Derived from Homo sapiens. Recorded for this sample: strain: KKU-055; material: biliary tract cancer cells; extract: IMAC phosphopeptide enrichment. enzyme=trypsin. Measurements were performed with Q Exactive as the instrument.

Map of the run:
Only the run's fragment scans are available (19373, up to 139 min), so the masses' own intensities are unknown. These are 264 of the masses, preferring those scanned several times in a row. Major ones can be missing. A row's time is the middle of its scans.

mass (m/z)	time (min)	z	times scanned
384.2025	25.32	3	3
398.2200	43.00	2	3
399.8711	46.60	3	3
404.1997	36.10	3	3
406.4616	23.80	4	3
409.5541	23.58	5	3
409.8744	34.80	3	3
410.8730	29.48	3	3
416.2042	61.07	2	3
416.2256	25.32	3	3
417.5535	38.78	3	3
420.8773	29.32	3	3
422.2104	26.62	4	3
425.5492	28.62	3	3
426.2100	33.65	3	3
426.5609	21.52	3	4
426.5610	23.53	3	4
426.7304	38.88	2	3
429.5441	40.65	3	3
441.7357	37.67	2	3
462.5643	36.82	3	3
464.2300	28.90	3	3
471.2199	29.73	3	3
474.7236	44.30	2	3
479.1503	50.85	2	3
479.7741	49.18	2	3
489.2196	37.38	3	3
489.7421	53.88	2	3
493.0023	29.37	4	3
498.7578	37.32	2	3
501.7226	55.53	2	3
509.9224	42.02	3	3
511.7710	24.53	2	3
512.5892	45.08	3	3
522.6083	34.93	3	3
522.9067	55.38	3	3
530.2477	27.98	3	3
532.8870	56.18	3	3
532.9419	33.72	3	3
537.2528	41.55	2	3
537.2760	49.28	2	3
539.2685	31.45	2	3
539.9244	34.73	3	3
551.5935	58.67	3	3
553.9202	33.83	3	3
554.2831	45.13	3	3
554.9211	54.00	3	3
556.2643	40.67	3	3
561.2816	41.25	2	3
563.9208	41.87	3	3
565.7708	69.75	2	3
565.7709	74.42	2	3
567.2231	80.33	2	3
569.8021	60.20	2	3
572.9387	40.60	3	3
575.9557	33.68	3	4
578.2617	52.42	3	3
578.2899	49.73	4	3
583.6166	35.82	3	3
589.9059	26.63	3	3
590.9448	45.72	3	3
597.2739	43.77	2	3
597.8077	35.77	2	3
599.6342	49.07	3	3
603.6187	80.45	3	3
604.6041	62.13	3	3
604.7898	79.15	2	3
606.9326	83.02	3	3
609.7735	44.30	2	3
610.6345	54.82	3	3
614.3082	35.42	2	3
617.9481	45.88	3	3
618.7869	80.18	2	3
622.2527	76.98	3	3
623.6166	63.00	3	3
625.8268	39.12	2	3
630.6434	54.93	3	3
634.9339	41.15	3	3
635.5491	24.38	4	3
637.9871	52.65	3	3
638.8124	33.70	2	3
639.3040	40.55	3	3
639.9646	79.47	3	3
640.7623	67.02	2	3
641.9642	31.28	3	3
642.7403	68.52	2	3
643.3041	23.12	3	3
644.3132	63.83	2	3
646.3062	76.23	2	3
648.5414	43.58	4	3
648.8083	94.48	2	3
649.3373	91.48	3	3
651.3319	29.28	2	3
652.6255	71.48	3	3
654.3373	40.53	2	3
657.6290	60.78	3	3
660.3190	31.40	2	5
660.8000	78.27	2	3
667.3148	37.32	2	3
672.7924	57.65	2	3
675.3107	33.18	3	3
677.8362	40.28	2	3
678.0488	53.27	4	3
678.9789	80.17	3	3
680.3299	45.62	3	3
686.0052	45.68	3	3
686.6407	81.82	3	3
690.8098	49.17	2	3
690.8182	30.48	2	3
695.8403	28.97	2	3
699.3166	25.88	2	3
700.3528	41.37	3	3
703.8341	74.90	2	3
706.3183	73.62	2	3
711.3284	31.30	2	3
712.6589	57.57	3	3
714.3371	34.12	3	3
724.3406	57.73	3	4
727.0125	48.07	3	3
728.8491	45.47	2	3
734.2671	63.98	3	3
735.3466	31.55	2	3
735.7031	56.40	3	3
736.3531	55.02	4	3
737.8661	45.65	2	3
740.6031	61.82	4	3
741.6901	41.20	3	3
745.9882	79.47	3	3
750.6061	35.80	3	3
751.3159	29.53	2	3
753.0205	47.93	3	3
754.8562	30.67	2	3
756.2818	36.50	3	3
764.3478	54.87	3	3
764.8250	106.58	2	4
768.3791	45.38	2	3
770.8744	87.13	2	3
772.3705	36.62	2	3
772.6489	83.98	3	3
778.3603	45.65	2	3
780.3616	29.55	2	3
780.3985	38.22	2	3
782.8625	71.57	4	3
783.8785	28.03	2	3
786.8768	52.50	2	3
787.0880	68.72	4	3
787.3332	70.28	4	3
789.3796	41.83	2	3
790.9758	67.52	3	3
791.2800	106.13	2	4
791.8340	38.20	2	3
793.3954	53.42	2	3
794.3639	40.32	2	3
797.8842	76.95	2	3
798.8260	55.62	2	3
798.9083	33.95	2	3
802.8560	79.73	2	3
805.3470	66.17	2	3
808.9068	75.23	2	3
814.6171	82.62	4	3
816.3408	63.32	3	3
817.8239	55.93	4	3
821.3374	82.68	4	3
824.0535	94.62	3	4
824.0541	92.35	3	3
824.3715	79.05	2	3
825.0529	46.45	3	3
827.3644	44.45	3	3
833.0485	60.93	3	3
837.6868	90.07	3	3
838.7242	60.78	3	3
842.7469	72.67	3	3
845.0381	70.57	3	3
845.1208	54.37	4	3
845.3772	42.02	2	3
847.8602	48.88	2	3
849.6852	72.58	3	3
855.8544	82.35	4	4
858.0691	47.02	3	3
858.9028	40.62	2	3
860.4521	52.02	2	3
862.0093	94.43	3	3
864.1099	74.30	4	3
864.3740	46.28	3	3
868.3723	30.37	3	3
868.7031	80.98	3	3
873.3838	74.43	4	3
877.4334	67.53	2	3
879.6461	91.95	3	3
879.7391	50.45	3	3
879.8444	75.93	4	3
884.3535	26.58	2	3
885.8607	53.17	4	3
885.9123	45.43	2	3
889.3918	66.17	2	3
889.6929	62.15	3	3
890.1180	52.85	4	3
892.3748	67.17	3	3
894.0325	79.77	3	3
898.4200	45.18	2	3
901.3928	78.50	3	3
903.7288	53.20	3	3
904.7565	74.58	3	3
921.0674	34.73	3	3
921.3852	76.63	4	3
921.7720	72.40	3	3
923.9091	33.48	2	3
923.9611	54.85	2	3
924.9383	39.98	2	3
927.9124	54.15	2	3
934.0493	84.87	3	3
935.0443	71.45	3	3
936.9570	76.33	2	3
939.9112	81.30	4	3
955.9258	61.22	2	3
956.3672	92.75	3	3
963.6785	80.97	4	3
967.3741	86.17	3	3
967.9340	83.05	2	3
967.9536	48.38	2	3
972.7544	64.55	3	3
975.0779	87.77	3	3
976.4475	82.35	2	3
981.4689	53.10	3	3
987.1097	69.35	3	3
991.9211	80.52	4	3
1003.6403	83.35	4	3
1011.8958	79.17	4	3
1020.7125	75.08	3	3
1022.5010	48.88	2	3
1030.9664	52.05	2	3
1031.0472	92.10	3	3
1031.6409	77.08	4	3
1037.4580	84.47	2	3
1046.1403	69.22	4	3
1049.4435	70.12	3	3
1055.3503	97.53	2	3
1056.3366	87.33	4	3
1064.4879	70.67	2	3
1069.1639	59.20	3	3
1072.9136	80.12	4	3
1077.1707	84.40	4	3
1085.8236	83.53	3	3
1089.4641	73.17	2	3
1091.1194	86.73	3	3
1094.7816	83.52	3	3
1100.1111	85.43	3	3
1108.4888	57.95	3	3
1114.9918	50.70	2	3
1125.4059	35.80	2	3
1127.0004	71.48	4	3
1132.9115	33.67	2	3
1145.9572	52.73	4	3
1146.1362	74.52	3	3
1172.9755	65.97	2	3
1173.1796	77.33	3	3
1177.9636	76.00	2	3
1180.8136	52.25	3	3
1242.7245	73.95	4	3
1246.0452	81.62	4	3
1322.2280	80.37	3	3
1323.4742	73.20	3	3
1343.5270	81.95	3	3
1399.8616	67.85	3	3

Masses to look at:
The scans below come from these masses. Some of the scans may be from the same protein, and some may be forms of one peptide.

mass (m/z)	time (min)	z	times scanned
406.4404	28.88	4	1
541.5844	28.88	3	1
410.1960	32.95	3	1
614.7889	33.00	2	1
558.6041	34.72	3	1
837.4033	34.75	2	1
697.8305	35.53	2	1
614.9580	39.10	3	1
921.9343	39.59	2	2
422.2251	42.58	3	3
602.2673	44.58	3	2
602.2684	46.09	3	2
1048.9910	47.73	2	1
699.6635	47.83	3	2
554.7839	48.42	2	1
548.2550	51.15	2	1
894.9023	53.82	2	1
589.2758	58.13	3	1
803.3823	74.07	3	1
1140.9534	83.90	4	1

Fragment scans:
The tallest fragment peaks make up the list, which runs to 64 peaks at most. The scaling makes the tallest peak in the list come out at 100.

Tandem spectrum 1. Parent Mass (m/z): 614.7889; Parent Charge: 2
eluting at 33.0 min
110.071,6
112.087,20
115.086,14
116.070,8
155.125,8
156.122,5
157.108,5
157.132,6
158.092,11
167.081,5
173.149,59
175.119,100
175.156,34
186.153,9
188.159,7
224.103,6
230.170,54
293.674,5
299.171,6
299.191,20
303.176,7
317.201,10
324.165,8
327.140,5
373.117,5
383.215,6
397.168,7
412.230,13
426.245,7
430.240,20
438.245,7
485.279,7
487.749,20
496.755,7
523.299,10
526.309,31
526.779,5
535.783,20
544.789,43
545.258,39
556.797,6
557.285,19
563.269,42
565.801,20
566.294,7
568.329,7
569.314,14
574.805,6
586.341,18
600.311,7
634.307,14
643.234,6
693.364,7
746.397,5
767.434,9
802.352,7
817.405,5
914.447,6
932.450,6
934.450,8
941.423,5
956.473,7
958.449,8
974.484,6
Fragment annotation: y1 175.12 | y5 586.34 | y5^2+ 293.67 | b1 397.17 | b3 643.23 | y1-H2O 157.11 | y1-NH3 158.09 | y5-H2O 568.33 | y5-NH3 569.31 | b3-H3PO4 545.26 | b7-H3PO4 956.47 | precursor-H3PO4^2+ 565.80 | int APSR 412.23 | R-NH3 immonium 112.09 | cleaved tag 230.17
Candidate: (tmt)-S(ph)MDAPSRR
Assignment confidence: probable

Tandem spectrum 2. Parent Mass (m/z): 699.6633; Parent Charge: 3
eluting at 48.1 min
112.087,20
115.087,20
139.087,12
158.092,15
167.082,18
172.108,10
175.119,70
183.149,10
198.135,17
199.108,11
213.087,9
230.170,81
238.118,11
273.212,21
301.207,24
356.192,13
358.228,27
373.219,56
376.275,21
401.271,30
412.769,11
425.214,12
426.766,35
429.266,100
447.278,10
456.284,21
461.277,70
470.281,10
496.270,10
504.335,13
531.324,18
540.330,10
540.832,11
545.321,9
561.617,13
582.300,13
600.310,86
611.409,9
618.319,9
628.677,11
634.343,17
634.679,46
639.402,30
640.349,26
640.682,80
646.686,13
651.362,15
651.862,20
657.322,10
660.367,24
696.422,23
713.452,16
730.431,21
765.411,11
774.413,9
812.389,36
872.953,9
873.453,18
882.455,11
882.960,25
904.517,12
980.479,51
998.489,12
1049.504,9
Fragment annotation: y1 175.12 | y3 373.22 | b1 301.21 | b2 358.23 | b3 429.27 | b5 639.40 | b6 696.42 | b7^2+ 426.77 | y1-NH3 158.09 | y3-NH3 356.19 | y6-H3PO4 600.31 | y8-H3PO4 812.39 | y10-H3PO4 980.48 | b8-H3PO4^2+ 461.28 | b10-H3PO4^2+ 545.32 | b12-H3PO4^2+ 651.36 | a1 273.21 | a3 401.27 | a5 611.41 | int PT 199.11 | int PD 213.09 | R-NH3 immonium 112.09 | cleaved tag 230.17 | b12-H3PO4^2+ isotope 651.86
Candidate: (tmt)-AGAPLGRS(ph)PAPDSAS(ph)PTR
Assignment confidence: probable
Alternative assignments: (tmt)-AGAPLGRS(ph)PAPDS(ph)ASPTR [unlikely]

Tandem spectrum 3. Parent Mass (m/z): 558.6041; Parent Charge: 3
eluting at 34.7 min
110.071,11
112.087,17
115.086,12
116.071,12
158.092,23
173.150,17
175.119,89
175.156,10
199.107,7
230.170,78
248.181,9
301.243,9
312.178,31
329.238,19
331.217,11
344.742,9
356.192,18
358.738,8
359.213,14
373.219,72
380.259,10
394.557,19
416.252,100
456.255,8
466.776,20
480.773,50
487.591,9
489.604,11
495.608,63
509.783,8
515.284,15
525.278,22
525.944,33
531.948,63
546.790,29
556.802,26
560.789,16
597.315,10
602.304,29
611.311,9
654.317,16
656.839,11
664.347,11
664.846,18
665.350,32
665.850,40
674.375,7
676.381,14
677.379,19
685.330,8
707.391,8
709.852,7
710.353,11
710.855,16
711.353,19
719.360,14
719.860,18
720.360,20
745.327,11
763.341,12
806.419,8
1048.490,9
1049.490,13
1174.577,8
Fragment annotation: y1 175.12 | y3 373.22 | b1 359.21 | b2^2+ 358.74 | b3^2+ 416.25 | b4^2+ 480.77 | b5^2+ 560.79 | y1-NH3 158.09 | y3-NH3 356.19 | y4-H3PO4 456.26 | y6-H3PO4 745.33 | b6-H3PO4^2+ 602.30 | a1 331.22 | precursor-H3PO4^3+ 525.94 | R-NH3 immonium 112.09 | cleaved tag 230.17
Candidate: (tmt)-EK(tmt)DEC(cam)T(ph)PTR
Assignment confidence: confident

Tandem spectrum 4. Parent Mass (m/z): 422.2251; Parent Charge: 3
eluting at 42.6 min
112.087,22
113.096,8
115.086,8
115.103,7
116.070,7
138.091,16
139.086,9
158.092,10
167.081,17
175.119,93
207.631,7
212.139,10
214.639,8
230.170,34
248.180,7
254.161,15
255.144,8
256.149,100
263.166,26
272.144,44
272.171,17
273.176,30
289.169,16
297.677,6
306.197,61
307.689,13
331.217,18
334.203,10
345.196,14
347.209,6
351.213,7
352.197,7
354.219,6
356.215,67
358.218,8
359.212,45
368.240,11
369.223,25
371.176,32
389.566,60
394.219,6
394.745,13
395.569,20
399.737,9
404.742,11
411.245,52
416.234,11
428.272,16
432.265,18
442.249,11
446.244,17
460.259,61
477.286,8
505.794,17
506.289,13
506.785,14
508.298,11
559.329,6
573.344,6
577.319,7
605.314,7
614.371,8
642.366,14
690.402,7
Fragment annotation: y1 175.12 | y2 331.22 | y3 428.27 | y3^2+ 214.64 | y4^2+ 263.17 | b1 359.21 | b2 460.26 | b3 573.34 | y1-NH3 158.09 | y3-NH3 411.25 | y4-NH3 508.30 | y5-H3PO4^2+ 297.68 | y6-H3PO4^2+ 354.22 | y7-H3PO4^2+ 404.74 | b2-H2O 442.25 | b4-H3PO4 642.37 | a2 432.27 | precursor-H3PO4^3+ 389.57 | int PPR 351.21 | R-NH3 immonium 112.09 | cleaved tag 230.17
Candidate: (tmt)-ETLS(ph)PPRR
Assignment confidence: confident

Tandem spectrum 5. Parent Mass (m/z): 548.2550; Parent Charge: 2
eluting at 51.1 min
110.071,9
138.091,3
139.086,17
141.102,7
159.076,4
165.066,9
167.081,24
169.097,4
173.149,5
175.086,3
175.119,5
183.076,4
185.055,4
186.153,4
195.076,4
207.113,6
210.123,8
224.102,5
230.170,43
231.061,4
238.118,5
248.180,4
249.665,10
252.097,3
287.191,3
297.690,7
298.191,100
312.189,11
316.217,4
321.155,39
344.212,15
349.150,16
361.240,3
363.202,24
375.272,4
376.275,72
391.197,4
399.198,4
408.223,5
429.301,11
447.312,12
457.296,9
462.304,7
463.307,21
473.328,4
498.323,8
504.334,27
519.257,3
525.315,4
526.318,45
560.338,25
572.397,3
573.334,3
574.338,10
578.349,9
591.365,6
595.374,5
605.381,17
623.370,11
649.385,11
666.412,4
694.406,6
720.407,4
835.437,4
Fragment annotation: no assignments
Candidate: no reliable match

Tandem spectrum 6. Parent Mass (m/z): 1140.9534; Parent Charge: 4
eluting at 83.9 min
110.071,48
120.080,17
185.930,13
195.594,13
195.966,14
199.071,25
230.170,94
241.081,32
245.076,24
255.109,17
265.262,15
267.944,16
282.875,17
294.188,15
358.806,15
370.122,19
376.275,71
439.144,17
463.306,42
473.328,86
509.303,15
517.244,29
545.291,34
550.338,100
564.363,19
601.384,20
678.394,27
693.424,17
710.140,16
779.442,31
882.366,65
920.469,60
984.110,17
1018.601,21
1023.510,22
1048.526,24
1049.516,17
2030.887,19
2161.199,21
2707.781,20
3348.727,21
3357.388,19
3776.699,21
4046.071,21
Fragment annotation: y1 376.28 | y2 463.31 | y3 550.34 | y4 678.39 | y5 779.44 | y7 1023.51 | b2 545.29 | b5 920.47 | b6 1048.53 | H immonium 110.07 | F immonium 120.08 | cleaved tag 230.17
Candidate: (tmt)-WELFDQHEES(ph)EEEENQNQEEES(ph)EDEEDTQSSK(tmt)
Assignment confidence: probable

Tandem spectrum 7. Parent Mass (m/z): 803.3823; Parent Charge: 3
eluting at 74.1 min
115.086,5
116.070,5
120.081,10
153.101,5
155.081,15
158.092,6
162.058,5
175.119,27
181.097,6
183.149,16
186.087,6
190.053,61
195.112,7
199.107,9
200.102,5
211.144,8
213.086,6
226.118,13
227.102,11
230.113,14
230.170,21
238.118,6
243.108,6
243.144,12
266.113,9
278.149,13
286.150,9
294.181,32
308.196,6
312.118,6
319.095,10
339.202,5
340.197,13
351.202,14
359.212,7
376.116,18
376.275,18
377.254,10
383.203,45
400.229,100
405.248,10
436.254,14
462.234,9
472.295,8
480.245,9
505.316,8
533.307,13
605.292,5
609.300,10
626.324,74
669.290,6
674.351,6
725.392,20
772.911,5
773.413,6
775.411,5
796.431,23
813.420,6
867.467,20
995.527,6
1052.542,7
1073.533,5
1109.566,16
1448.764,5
Fragment annotation: y1 175.12 | y4 400.23 | y6 626.32 | y7 725.39 | y8 796.43 | y9 867.47 | y11 995.53 | y12 1052.54 | y13 1109.57 | y17^2+ 772.91 | b1 190.05 | b2 319.10 | b3 376.12 | y1-NH3 158.09 | y3-NH3 286.15 | y4-NH3 383.20 | y6-NH3 609.30 | b3-CH4SO 312.12 | b6-H3PO4 669.29 | b10-H3PO4 1073.53 | a1 162.06 | int GP 155.08 | int PL-CO 183.15 | int QG 186.09 | int PP 195.11 | int PE-CO 199.11 | int GAA 200.10 | int PL 211.14 | int PGA 226.12 | int PE 227.10 | int QGG 243.11 | int PPL 308.20 | int PLQ 339.20 | int PPPL 405.25 | int PPLQ 436.25 | int PPPLQ 533.31 | y17^2+ isotope 773.41
Candidate: (ac)-M(ox)EGPLT(ph)PPPLQGGGAAAVPEPGAR
Assignment confidence: confident

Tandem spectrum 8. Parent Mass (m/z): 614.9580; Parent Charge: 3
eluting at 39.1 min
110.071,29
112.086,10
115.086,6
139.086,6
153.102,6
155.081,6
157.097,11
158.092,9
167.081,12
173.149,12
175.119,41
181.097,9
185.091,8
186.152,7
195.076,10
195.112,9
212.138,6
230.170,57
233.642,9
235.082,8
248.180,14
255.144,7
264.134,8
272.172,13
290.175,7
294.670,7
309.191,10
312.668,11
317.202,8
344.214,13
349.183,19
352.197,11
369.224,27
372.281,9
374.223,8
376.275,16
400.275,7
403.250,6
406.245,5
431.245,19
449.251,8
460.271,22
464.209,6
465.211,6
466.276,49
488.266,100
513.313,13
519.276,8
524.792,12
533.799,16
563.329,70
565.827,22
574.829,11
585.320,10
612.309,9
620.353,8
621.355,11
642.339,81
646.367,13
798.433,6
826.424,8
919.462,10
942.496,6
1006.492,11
Fragment annotation: y1 175.12 | y2 272.17 | y3 369.22 | y4 466.28 | y4^2+ 233.64 | y5 563.33 | b1 317.20 | b2 374.22 | b3 431.25 | b4 488.27 | b5 585.32 | b6 642.34 | b8 826.42 | y1-NH3 158.09 | y2-NH3 255.14 | y3-NH3 352.20 | y4-NH3 449.25 | y6-H3PO4 646.37 | y9-H3PO4 919.46 | y10-H3PO4 1006.49 | a3 403.25 | a4 460.27 | a8 798.43 | int GP 155.08 | int PS-CO 157.10 | int PS-H2O 167.08 | int PS 185.09 | int PP 195.11 | R-NH3 immonium 112.09 | cleaved tag 230.17
Candidate: (tmt)-SGGGPGPSGSET(ph)PPPPR
Assignment confidence: confident

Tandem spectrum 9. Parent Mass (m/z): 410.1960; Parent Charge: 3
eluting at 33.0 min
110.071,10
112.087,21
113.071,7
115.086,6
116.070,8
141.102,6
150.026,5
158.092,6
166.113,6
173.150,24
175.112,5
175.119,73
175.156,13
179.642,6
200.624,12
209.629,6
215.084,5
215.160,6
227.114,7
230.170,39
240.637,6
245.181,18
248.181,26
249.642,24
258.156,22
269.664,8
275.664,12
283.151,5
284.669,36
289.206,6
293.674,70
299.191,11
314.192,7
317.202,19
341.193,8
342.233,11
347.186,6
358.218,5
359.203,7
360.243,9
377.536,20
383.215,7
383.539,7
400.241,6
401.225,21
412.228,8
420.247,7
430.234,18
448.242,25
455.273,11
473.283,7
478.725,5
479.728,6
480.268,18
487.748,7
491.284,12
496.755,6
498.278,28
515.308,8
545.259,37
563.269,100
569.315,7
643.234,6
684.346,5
Same neutral mass as scan 1, at another charge and at about the same time. Shared peaks include scan 1's b3, y1 and y5^2+.
Fragment annotation: y1 175.12 | y2^2+ 166.11 | y3^2+ 209.63 | y4 515.31 | y4^2+ 258.16 | y5^2+ 293.67 | b3 643.23 | y1-NH3 158.09 | y2-NH3 314.19 | y3-H2O 400.24 | y3-NH3 401.23 | y3-H2O^2+ 200.62 | y4-NH3 498.28 | y4-NH3^2+ 249.64 | y5-NH3 569.32 | y5-H2O^2+ 284.67 | y6-NH3 684.35 | b2-H3PO4 430.23 | b3-H3PO4 545.26 | precursor-H3PO4^3+ 377.54 | int PSR 341.19 | int APSR 412.23 | R-NH3 immonium 112.09 | cleaved tag 230.17
Candidate: (tmt)-S(ph)MDAPSRR
Assignment confidence: confident

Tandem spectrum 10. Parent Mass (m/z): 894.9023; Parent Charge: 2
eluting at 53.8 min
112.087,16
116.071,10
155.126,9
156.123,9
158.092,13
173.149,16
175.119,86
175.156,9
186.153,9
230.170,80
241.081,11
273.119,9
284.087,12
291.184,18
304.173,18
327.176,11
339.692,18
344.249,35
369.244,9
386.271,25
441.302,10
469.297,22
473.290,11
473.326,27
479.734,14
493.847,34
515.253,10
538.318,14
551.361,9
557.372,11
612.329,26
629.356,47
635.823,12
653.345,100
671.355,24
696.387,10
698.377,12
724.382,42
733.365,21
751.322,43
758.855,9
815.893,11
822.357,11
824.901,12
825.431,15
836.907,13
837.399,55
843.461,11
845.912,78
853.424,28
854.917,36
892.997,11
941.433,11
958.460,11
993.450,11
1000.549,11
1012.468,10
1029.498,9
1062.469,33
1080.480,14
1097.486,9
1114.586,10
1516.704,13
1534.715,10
Fragment annotation: y1 175.12 | y6 733.37 | y8 993.45 | b1 386.27 | b3 629.36 | y1-NH3 158.09 | y2-NH3 273.12 | y9-H3PO4 1062.47 | b3-NH3 612.33 | b4-H3PO4 698.38 | b6-H3PO4 958.46 | b6-H3PO4^2+ 479.73 | b7-H3PO4 1029.50 | b7-H3PO4^2+ 515.25 | b9-H3PO4^2+ 635.82 | b11-H3PO4 1516.70 | b11-H3PO4^2+ 758.86 | precursor-H3PO4^2+ 845.91 | R-NH3 immonium 112.09 | cleaved tag 230.17
Candidate: (tmt)-RQDS(ph)MEALQMDR
Assignment confidence: confident

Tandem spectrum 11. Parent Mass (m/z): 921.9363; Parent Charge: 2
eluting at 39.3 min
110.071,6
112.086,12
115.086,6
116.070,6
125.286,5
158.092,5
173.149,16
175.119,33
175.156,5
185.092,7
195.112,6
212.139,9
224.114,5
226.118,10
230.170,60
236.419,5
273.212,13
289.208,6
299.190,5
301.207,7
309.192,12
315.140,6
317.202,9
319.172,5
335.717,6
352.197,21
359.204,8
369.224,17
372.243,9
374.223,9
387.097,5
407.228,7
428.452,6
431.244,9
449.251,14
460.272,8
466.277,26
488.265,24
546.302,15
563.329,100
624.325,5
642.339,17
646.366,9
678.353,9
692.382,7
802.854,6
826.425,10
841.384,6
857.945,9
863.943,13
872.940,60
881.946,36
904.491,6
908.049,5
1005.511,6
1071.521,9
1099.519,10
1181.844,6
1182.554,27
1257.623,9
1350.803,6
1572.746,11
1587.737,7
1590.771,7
Same neutral mass as scan 8, in a different charge state and at about the same time. Shared peaks include scan 8's b3, b4, b6, b8, y1, y3, y4 and y5.
Fragment annotation: y1 175.12 | y3 369.22 | y4 466.28 | y5 563.33 | b1 317.20 | b2 374.22 | b3 431.24 | b4 488.27 | b6 642.34 | b8 826.43 | b11 1099.52 | y1-NH3 158.09 | y3-NH3 352.20 | y4-NH3 449.25 | y5-NH3 546.30 | y6-H3PO4 646.37 | y13-H3PO4 1257.62 | b6-H2O 624.33 | b12-H3PO4 1182.55 | a1 289.21 | a4 460.27 | a11 1071.52 | precursor-H3PO4^2+ 872.94 | int PS 185.09 | int PP 195.11 | R-NH3 immonium 112.09 | cleaved tag 230.17
Candidate: (tmt)-SGGGPGPSGSET(ph)PPPPR
Assignment confidence: confident

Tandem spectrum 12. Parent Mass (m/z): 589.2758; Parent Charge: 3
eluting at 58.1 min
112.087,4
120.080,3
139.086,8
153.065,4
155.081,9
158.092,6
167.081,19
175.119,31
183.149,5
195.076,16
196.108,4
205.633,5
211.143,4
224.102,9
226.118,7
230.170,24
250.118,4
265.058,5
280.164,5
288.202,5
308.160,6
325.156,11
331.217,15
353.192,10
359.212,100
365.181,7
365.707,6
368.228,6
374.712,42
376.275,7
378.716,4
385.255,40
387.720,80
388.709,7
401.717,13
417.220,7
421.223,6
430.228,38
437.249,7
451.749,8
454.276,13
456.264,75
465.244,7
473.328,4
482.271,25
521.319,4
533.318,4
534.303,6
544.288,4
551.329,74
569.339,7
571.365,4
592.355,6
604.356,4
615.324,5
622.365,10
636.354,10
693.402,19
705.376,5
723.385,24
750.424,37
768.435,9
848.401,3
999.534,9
Fragment annotation: y1 175.12 | y2 288.20 | y3 385.26 | y5^2+ 325.16 | y8 848.40 | b1 359.21 | b2 456.26 | y1-NH3 158.09 | y3-NH3 368.23 | y4-H3PO4 454.28 | y5-H3PO4 551.33 | y6-H3PO4 622.37 | y7-H3PO4 693.40 | y8-H3PO4 750.42 | b4-H2O 636.35 | b5-H3PO4 723.39 | a1 331.22 | int PG 155.08 | int PL-CO 183.15 | int PL 211.14 | int PGA 226.12 | int S(ph)P 265.06 | R-NH3 immonium 112.09 | cleaved tag 230.17
Candidate: (tmt)-EPPTS(ph)PGAAPS(ph)PLR
Assignment confidence: likely
Alternative assignments: (tmt)-EPPT(ph)SPGAAPS(ph)PLR [unlikely]

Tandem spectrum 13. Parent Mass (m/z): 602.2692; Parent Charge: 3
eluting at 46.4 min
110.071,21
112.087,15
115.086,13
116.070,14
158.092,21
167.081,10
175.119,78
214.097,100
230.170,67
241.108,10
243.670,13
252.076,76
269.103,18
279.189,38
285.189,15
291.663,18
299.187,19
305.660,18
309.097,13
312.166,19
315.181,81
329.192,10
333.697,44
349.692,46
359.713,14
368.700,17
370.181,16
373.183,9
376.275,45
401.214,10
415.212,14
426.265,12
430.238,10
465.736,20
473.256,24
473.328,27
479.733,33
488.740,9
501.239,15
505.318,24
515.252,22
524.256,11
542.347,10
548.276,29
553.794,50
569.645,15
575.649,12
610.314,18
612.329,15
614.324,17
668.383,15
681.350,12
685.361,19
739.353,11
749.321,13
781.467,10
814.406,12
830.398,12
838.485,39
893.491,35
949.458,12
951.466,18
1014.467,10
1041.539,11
Fragment annotation: y1 175.12 | b3^2+ 315.18 | y1-NH3 158.09 | y3-CH4SO 373.18 | y4-CH4SO 501.24 | y5-CH4SO 614.32 | y6-CH4SO 685.36 | y7-CH4SO 814.41 | b3-NH3 612.33 | b4-H3PO4^2+ 349.69 | b5-H3PO4^2+ 415.21 | b6-H3PO4^2+ 479.73 | b7-H3PO4^2+ 515.25 | b10-H2O^2+ 749.32 | R-NH3 immonium 112.09 | cleaved tag 230.17
Candidate: (tmt)-RQDS(ph)MEALQM(ox)DR
Assignment confidence: confident

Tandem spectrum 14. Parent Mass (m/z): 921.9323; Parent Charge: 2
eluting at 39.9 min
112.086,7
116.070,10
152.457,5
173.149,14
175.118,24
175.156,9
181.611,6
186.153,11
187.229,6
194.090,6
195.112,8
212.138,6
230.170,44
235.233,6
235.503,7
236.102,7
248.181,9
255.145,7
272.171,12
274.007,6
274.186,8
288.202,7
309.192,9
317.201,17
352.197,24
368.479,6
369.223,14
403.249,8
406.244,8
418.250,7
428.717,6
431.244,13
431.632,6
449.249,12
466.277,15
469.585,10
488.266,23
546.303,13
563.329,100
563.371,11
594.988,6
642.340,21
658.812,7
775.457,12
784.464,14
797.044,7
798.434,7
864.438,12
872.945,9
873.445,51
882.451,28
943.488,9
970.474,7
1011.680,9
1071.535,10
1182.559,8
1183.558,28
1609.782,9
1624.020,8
Same neutral mass as scan 8, in a different charge state. Recurring here: scan 8's b3, b4, b6, y1, y2, y3, y4 and y5.
Fragment annotation: y1 175.12 | y2 272.17 | y3 369.22 | y4 466.28 | y5 563.33 | b1 317.20 | b3 431.24 | b4 488.27 | b6 642.34 | b10 970.47 | y2-NH3 255.15 | y3-NH3 352.20 | y4-NH3 449.25 | y5-NH3 546.30 | b12-H3PO4 1182.56 | a3 403.25 | precursor-H3PO4^2+ 872.95 | int PP 195.11 | R-NH3 immonium 112.09 | cleaved tag 230.17
Candidate: (tmt)-SGGGPGPSGSET(ph)PPPPR
Assignment confidence: probable

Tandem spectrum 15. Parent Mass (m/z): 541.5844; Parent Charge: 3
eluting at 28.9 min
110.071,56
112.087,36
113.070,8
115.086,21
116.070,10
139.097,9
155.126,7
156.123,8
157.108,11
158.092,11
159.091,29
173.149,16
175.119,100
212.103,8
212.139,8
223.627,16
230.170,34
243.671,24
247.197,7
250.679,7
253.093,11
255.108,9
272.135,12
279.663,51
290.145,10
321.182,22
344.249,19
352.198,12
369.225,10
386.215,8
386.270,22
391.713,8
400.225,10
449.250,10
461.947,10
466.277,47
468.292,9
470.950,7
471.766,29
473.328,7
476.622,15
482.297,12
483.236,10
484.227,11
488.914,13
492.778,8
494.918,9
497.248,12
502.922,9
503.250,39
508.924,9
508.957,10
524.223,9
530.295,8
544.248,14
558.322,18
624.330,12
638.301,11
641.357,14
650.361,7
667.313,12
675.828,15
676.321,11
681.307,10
Fragment annotation: y1 175.12 | y2 290.15 | y3^2+ 223.63 | b1 386.27 | b3 558.32 | b3^2+ 279.66 | y1-H2O 157.11 | y1-NH3 158.09 | y2-H2O 272.14 | y4-NH3 544.25 | y5-NH3 681.31 | y7-H3PO4^2+ 484.23 | b4-H3PO4 641.36 | b4-H3PO4^2+ 321.18 | b9-H3PO4^2+ 675.83 | precursor-H3PO4^3+ 508.92 | int HD 253.09 | int HDRD 524.22 | H immonium 110.07 | R-NH3 immonium 112.09 | W immonium 159.09 | cleaved tag 230.17
Candidate: (tmt)-RGDT(ph)WHDRDR
Assignment confidence: confident

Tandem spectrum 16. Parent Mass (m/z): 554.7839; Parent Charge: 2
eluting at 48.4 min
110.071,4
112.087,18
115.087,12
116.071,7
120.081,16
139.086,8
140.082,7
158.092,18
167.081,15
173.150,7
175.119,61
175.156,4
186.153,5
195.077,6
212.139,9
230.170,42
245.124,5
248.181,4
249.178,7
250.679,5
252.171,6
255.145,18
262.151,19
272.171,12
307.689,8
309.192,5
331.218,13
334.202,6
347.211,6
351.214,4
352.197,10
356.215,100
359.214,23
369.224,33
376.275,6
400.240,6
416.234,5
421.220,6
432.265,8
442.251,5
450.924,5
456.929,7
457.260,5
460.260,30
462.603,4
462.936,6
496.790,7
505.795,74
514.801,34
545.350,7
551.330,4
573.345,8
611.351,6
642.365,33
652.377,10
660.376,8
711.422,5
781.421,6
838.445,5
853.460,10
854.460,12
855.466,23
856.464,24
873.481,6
Compared with scan 4, the neutral mass is about 156.10 Da lighter. Shared peaks include scan 4's b1, b2, b3 and y1. Moved by the same mass: scan 4's y3 to 272.17 (y2 here).
Fragment annotation: y1 175.12 | y2 272.17 | y3 369.22 | b1 359.21 | b2 460.26 | b3 573.35 | y1-NH3 158.09 | y2-NH3 255.15 | y3-H2O 351.21 | y3-NH3 352.20 | y5-H3PO4 551.33 | y6-H3PO4 652.38 | b2-H2O 442.25 | b4-H3PO4 642.37 | a1 331.22 | a2 432.27 | a3 545.35 | precursor-H3PO4^2+ 505.80 | R-NH3 immonium 112.09 | cleaved tag 230.17
Candidate: (tmt)-ETLS(ph)PPR
Assignment confidence: confident

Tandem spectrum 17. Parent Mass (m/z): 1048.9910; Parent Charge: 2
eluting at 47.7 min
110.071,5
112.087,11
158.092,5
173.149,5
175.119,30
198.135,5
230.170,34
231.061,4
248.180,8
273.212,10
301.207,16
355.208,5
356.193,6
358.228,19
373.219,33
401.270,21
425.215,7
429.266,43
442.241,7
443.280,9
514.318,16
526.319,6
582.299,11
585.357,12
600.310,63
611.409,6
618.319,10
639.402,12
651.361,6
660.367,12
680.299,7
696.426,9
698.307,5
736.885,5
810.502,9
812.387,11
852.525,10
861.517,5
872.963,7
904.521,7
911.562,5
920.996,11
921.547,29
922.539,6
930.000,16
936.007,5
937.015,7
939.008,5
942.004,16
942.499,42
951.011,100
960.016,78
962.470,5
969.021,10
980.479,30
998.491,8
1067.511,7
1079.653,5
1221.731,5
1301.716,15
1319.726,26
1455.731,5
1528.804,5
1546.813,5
The same neutral mass as scan 2, in a different charge state and at about the same time. Shared peaks include scan 2's b1, b2, b3, b5, b6, y1 and y3.
Fragment annotation: y1 175.12 | y3 373.22 | b1 301.21 | b2 358.23 | b3 429.27 | b4 526.32 | b5 639.40 | b6 696.43 | b7 852.53 | y1-NH3 158.09 | y3-H2O 355.21 | y3-NH3 356.19 | y4-H3PO4 442.24 | y6-H3PO4 600.31 | y8-H3PO4 812.39 | y10-H3PO4 980.48 | b8-H3PO4 921.55 | b12-H3PO4 1301.72 | b12-H3PO4^2+ 651.36 | a1 273.21 | a3 401.27 | a5 611.41 | R-NH3 immonium 112.09 | cleaved tag 230.17
Candidate: (tmt)-AGAPLGRS(ph)PAPDSAS(ph)PTR
Assignment confidence: probable

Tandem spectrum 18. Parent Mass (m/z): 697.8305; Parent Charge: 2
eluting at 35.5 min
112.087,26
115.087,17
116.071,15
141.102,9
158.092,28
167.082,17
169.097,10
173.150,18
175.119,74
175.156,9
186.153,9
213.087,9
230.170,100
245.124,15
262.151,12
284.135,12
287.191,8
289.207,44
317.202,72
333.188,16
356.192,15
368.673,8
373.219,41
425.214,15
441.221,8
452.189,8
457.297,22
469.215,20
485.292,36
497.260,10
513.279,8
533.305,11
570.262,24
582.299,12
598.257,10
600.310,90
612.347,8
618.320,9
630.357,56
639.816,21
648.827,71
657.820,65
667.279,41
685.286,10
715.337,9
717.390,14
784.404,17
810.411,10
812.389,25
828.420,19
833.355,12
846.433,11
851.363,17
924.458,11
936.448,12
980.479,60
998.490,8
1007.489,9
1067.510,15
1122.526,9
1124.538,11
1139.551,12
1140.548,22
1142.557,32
Fragment annotation: y1 175.12 | y3 373.22 | b1 317.20 | b3 485.29 | b6 784.40 | y1-NH3 158.09 | y3-NH3 356.19 | y5-H3PO4 513.28 | y6-H3PO4 600.31 | y7-H3PO4 715.34 | y8-H3PO4 812.39 | y10-H3PO4 980.48 | b8-H3PO4 924.46 | a1 289.21 | a3 457.30 | R-NH3 immonium 112.09 | cleaved tag 230.17
Candidate: (tmt)-SPAPDSAS(ph)PTR
Assignment confidence: confident

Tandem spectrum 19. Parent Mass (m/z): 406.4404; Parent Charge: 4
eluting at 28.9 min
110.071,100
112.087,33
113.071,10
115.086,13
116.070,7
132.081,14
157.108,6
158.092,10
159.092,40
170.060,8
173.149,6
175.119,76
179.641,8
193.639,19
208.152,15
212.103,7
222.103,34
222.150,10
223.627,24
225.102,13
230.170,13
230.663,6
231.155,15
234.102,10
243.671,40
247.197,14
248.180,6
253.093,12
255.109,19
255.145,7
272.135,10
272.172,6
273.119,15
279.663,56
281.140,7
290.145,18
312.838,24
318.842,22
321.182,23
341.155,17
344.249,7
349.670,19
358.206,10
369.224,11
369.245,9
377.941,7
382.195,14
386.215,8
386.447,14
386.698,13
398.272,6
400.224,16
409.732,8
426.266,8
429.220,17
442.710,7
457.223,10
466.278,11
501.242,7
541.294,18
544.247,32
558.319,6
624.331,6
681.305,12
Same neutral mass as scan 15, in a different charge state and at about the same time. Shared peaks include that scan's b3, b3^2+, y1, y2 and y3^2+.
Fragment annotation: y1 175.12 | y2 290.15 | y3^2+ 223.63 | y4^2+ 281.14 | y5^2+ 349.67 | y6^2+ 442.71 | b1^2+ 193.64 | b2^2+ 222.15 | b3 558.32 | b3^2+ 279.66 | y1-H2O 157.11 | y1-NH3 158.09 | y2-H2O 272.14 | y2-NH3 273.12 | y3-NH3 429.22 | y4-NH3 544.25 | y5-NH3 681.31 | y5-NH3^2+ 341.16 | b2-NH3 426.27 | b3-NH3 541.29 | b4-H3PO4^2+ 321.18 | int HD 253.09 | H immonium 110.07 | R-NH3 immonium 112.09 | W immonium 159.09 | cleaved tag 230.17
Candidate: (tmt)-RGDT(ph)WHDRDR
Assignment confidence: confident

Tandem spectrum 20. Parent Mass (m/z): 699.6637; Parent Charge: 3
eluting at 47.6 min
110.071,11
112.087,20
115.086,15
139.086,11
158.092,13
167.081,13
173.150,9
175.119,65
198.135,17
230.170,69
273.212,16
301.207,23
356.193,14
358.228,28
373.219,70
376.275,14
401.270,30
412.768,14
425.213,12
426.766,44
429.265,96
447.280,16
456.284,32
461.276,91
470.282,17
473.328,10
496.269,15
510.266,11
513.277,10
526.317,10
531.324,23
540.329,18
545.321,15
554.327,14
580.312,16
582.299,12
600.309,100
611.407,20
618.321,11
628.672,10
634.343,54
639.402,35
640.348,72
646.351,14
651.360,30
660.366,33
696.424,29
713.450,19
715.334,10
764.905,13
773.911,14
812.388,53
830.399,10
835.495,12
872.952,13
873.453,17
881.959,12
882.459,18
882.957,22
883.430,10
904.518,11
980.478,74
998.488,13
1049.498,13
Same precursor as scan 2. Recurring here: that scan's b1, b2, b3, b5, b6, b7^2+, y1 and y3.
Fragment annotation: y1 175.12 | y3 373.22 | b1 301.21 | b2 358.23 | b3 429.27 | b4 526.32 | b5 639.40 | b6 696.42 | b7^2+ 426.77 | b8^2+ 510.27 | y1-NH3 158.09 | y3-NH3 356.19 | y5-H3PO4 513.28 | y6-H3PO4 600.31 | y7-H3PO4 715.33 | y8-H3PO4 812.39 | y9-H3PO4 883.43 | y10-H3PO4 980.48 | b7-NH3 835.50 | b8-H3PO4^2+ 461.28 | b10-H3PO4^2+ 545.32 | b12-H3PO4^2+ 651.36 | a1 273.21 | a3 401.27 | a5 611.41 | R-NH3 immonium 112.09 | cleaved tag 230.17
Candidate: (tmt)-AGAPLGRS(ph)PAPDSAS(ph)PTR
Assignment confidence: probable

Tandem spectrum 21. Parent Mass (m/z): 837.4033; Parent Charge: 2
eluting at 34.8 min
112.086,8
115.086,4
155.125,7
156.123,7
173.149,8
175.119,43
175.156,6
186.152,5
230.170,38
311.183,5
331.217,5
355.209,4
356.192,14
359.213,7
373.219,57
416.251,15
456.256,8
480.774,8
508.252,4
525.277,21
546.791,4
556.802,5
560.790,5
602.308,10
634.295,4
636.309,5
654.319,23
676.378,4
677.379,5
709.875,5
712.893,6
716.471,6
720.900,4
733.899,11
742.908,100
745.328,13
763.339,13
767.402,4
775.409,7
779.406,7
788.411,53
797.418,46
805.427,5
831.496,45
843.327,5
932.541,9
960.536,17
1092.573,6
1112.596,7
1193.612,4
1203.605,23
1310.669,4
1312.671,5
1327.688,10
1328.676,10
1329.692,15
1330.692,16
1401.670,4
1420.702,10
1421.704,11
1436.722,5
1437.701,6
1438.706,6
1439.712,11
Same neutral mass as scan 3, at another charge and at about the same time. The peaks in common include that scan's b1, b4^2+, b5^2+, y1 and y3.
Fragment annotation: y1 175.12 | y3 373.22 | b1 359.21 | b2 716.47 | b3 831.50 | b4 960.54 | b4^2+ 480.77 | b5^2+ 560.79 | y3-H2O 355.21 | y3-NH3 356.19 | y4-H3PO4 456.26 | y6-H3PO4 745.33 | b6-H3PO4 1203.61 | b6-H3PO4^2+ 602.31 | a1 331.22 | a4 932.54 | precursor-H3PO4^2+ 788.41 | R-NH3 immonium 112.09 | cleaved tag 230.17
Candidate: (tmt)-EK(tmt)DEC(cam)T(ph)PTR
Assignment confidence: confident

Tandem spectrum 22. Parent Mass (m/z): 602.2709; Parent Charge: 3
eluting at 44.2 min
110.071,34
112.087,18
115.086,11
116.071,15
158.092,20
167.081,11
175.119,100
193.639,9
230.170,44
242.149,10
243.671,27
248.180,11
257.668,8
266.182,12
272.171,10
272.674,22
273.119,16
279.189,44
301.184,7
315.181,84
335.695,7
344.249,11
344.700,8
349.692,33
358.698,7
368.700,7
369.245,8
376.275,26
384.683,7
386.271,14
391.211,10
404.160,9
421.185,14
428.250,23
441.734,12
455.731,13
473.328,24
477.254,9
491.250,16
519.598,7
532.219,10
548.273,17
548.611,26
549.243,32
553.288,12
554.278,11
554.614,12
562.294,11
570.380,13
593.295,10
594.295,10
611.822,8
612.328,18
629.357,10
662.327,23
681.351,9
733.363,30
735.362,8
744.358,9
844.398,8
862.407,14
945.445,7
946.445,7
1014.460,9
Against scan 10, the neutral mass is about 16.00 Da heavier. The peaks in common include that scan's b1, b3, y1 and y6.
Fragment annotation: y1 175.12 | y3 421.19 | y4 549.24 | y5 662.33 | y6 733.36 | y7 862.41 | b1 386.27 | b1^2+ 193.64 | b2^2+ 257.67 | b3 629.36 | b3^2+ 315.18 | y1-NH3 158.09 | y2-NH3 273.12 | y3-NH3 404.16 | y4-NH3 532.22 | y7-H2O 844.40 | y8-CH4SO 945.45 | b3-NH3 612.33 | b4-H3PO4^2+ 349.69 | int LQ 242.15 | R-NH3 immonium 112.09 | cleaved tag 230.17 | y8-CH4SO isotope 946.45
Candidate: (tmt)-RQDS(ph)M(ox)EALQMDR
Assignment confidence: confident

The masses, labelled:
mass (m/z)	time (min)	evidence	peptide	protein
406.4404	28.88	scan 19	(tmt)-RGDT(ph)WHDRDR	NXF1
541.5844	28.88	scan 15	(tmt)-RGDT(ph)WHDRDR	NXF1
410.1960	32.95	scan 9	(tmt)-S(ph)MDAPSRR	U2SURP
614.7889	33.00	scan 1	(tmt)-S(ph)MDAPSRR	U2SURP
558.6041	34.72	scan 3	(tmt)-EK(tmt)DEC(cam)T(ph)PTR	U2SURP
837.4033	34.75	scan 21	(tmt)-EK(tmt)DEC(cam)T(ph)PTR	U2SURP
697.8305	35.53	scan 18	(tmt)-SPAPDSAS(ph)PTR	TBX2
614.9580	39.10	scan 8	(tmt)-SGGGPGPSGSET(ph)PPPPR	ITPKB
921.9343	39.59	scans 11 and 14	(tmt)-SGGGPGPSGSET(ph)PPPPR	ITPKB
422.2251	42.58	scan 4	(tmt)-ETLS(ph)PPRR	TFPT
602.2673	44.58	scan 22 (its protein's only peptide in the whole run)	(tmt)-RQDS(ph)M(ox)EALQMDR	TRAF3IP1 (rests on one peptide)
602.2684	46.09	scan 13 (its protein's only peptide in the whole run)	(tmt)-RQDS(ph)MEALQM(ox)DR	TRAF3IP1 (rests on one peptide)
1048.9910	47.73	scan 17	(tmt)-AGAPLGRS(ph)PAPDSAS(ph)PTR	TBX2
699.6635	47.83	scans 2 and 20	(tmt)-AGAPLGRS(ph)PAPDSAS(ph)PTR	TBX2
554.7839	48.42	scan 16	(tmt)-ETLS(ph)PPR	TFPT
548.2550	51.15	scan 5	unassigned	-
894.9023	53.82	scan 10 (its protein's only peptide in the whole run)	(tmt)-RQDS(ph)MEALQMDR	TRAF3IP1 (rests on one peptide)
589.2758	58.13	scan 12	(tmt)-EPPTS(ph)PGAAPS(ph)PLR (site uncertain)	TBX2
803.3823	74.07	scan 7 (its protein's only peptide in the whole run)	(ac)-M(ox)EGPLT(ph)PPPLQGGGAAAVPEPGAR	IMPDH1 (or a close relative) (rests on one peptide)
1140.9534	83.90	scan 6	(tmt)-WELFDQHEES(ph)EEEENQNQEEES(ph)EDEEDTQSSK(tmt)	U2SURP

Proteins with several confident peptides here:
- Scans 1, 3, 6, 9 and 21: 3 peptides of U2 snRNP-associated SURP motif-containing protein (U2SURP, O15042). These scans cover residues 244-251, 779-810 and 914-922 of its 1029 residues.
- Scans 2, 12, 17, 18 and 20: 3 peptides of T-box transcription factor TBX2 (TBX2, Q13207). These scans cover residues 332-345 and 372-389 of its 712 residues.
- Scans 4 and 16: 2 peptides of TCF3 fusion partner (TFPT, P0C1Z6). These scans cover residues 164-171 of its 253 residues.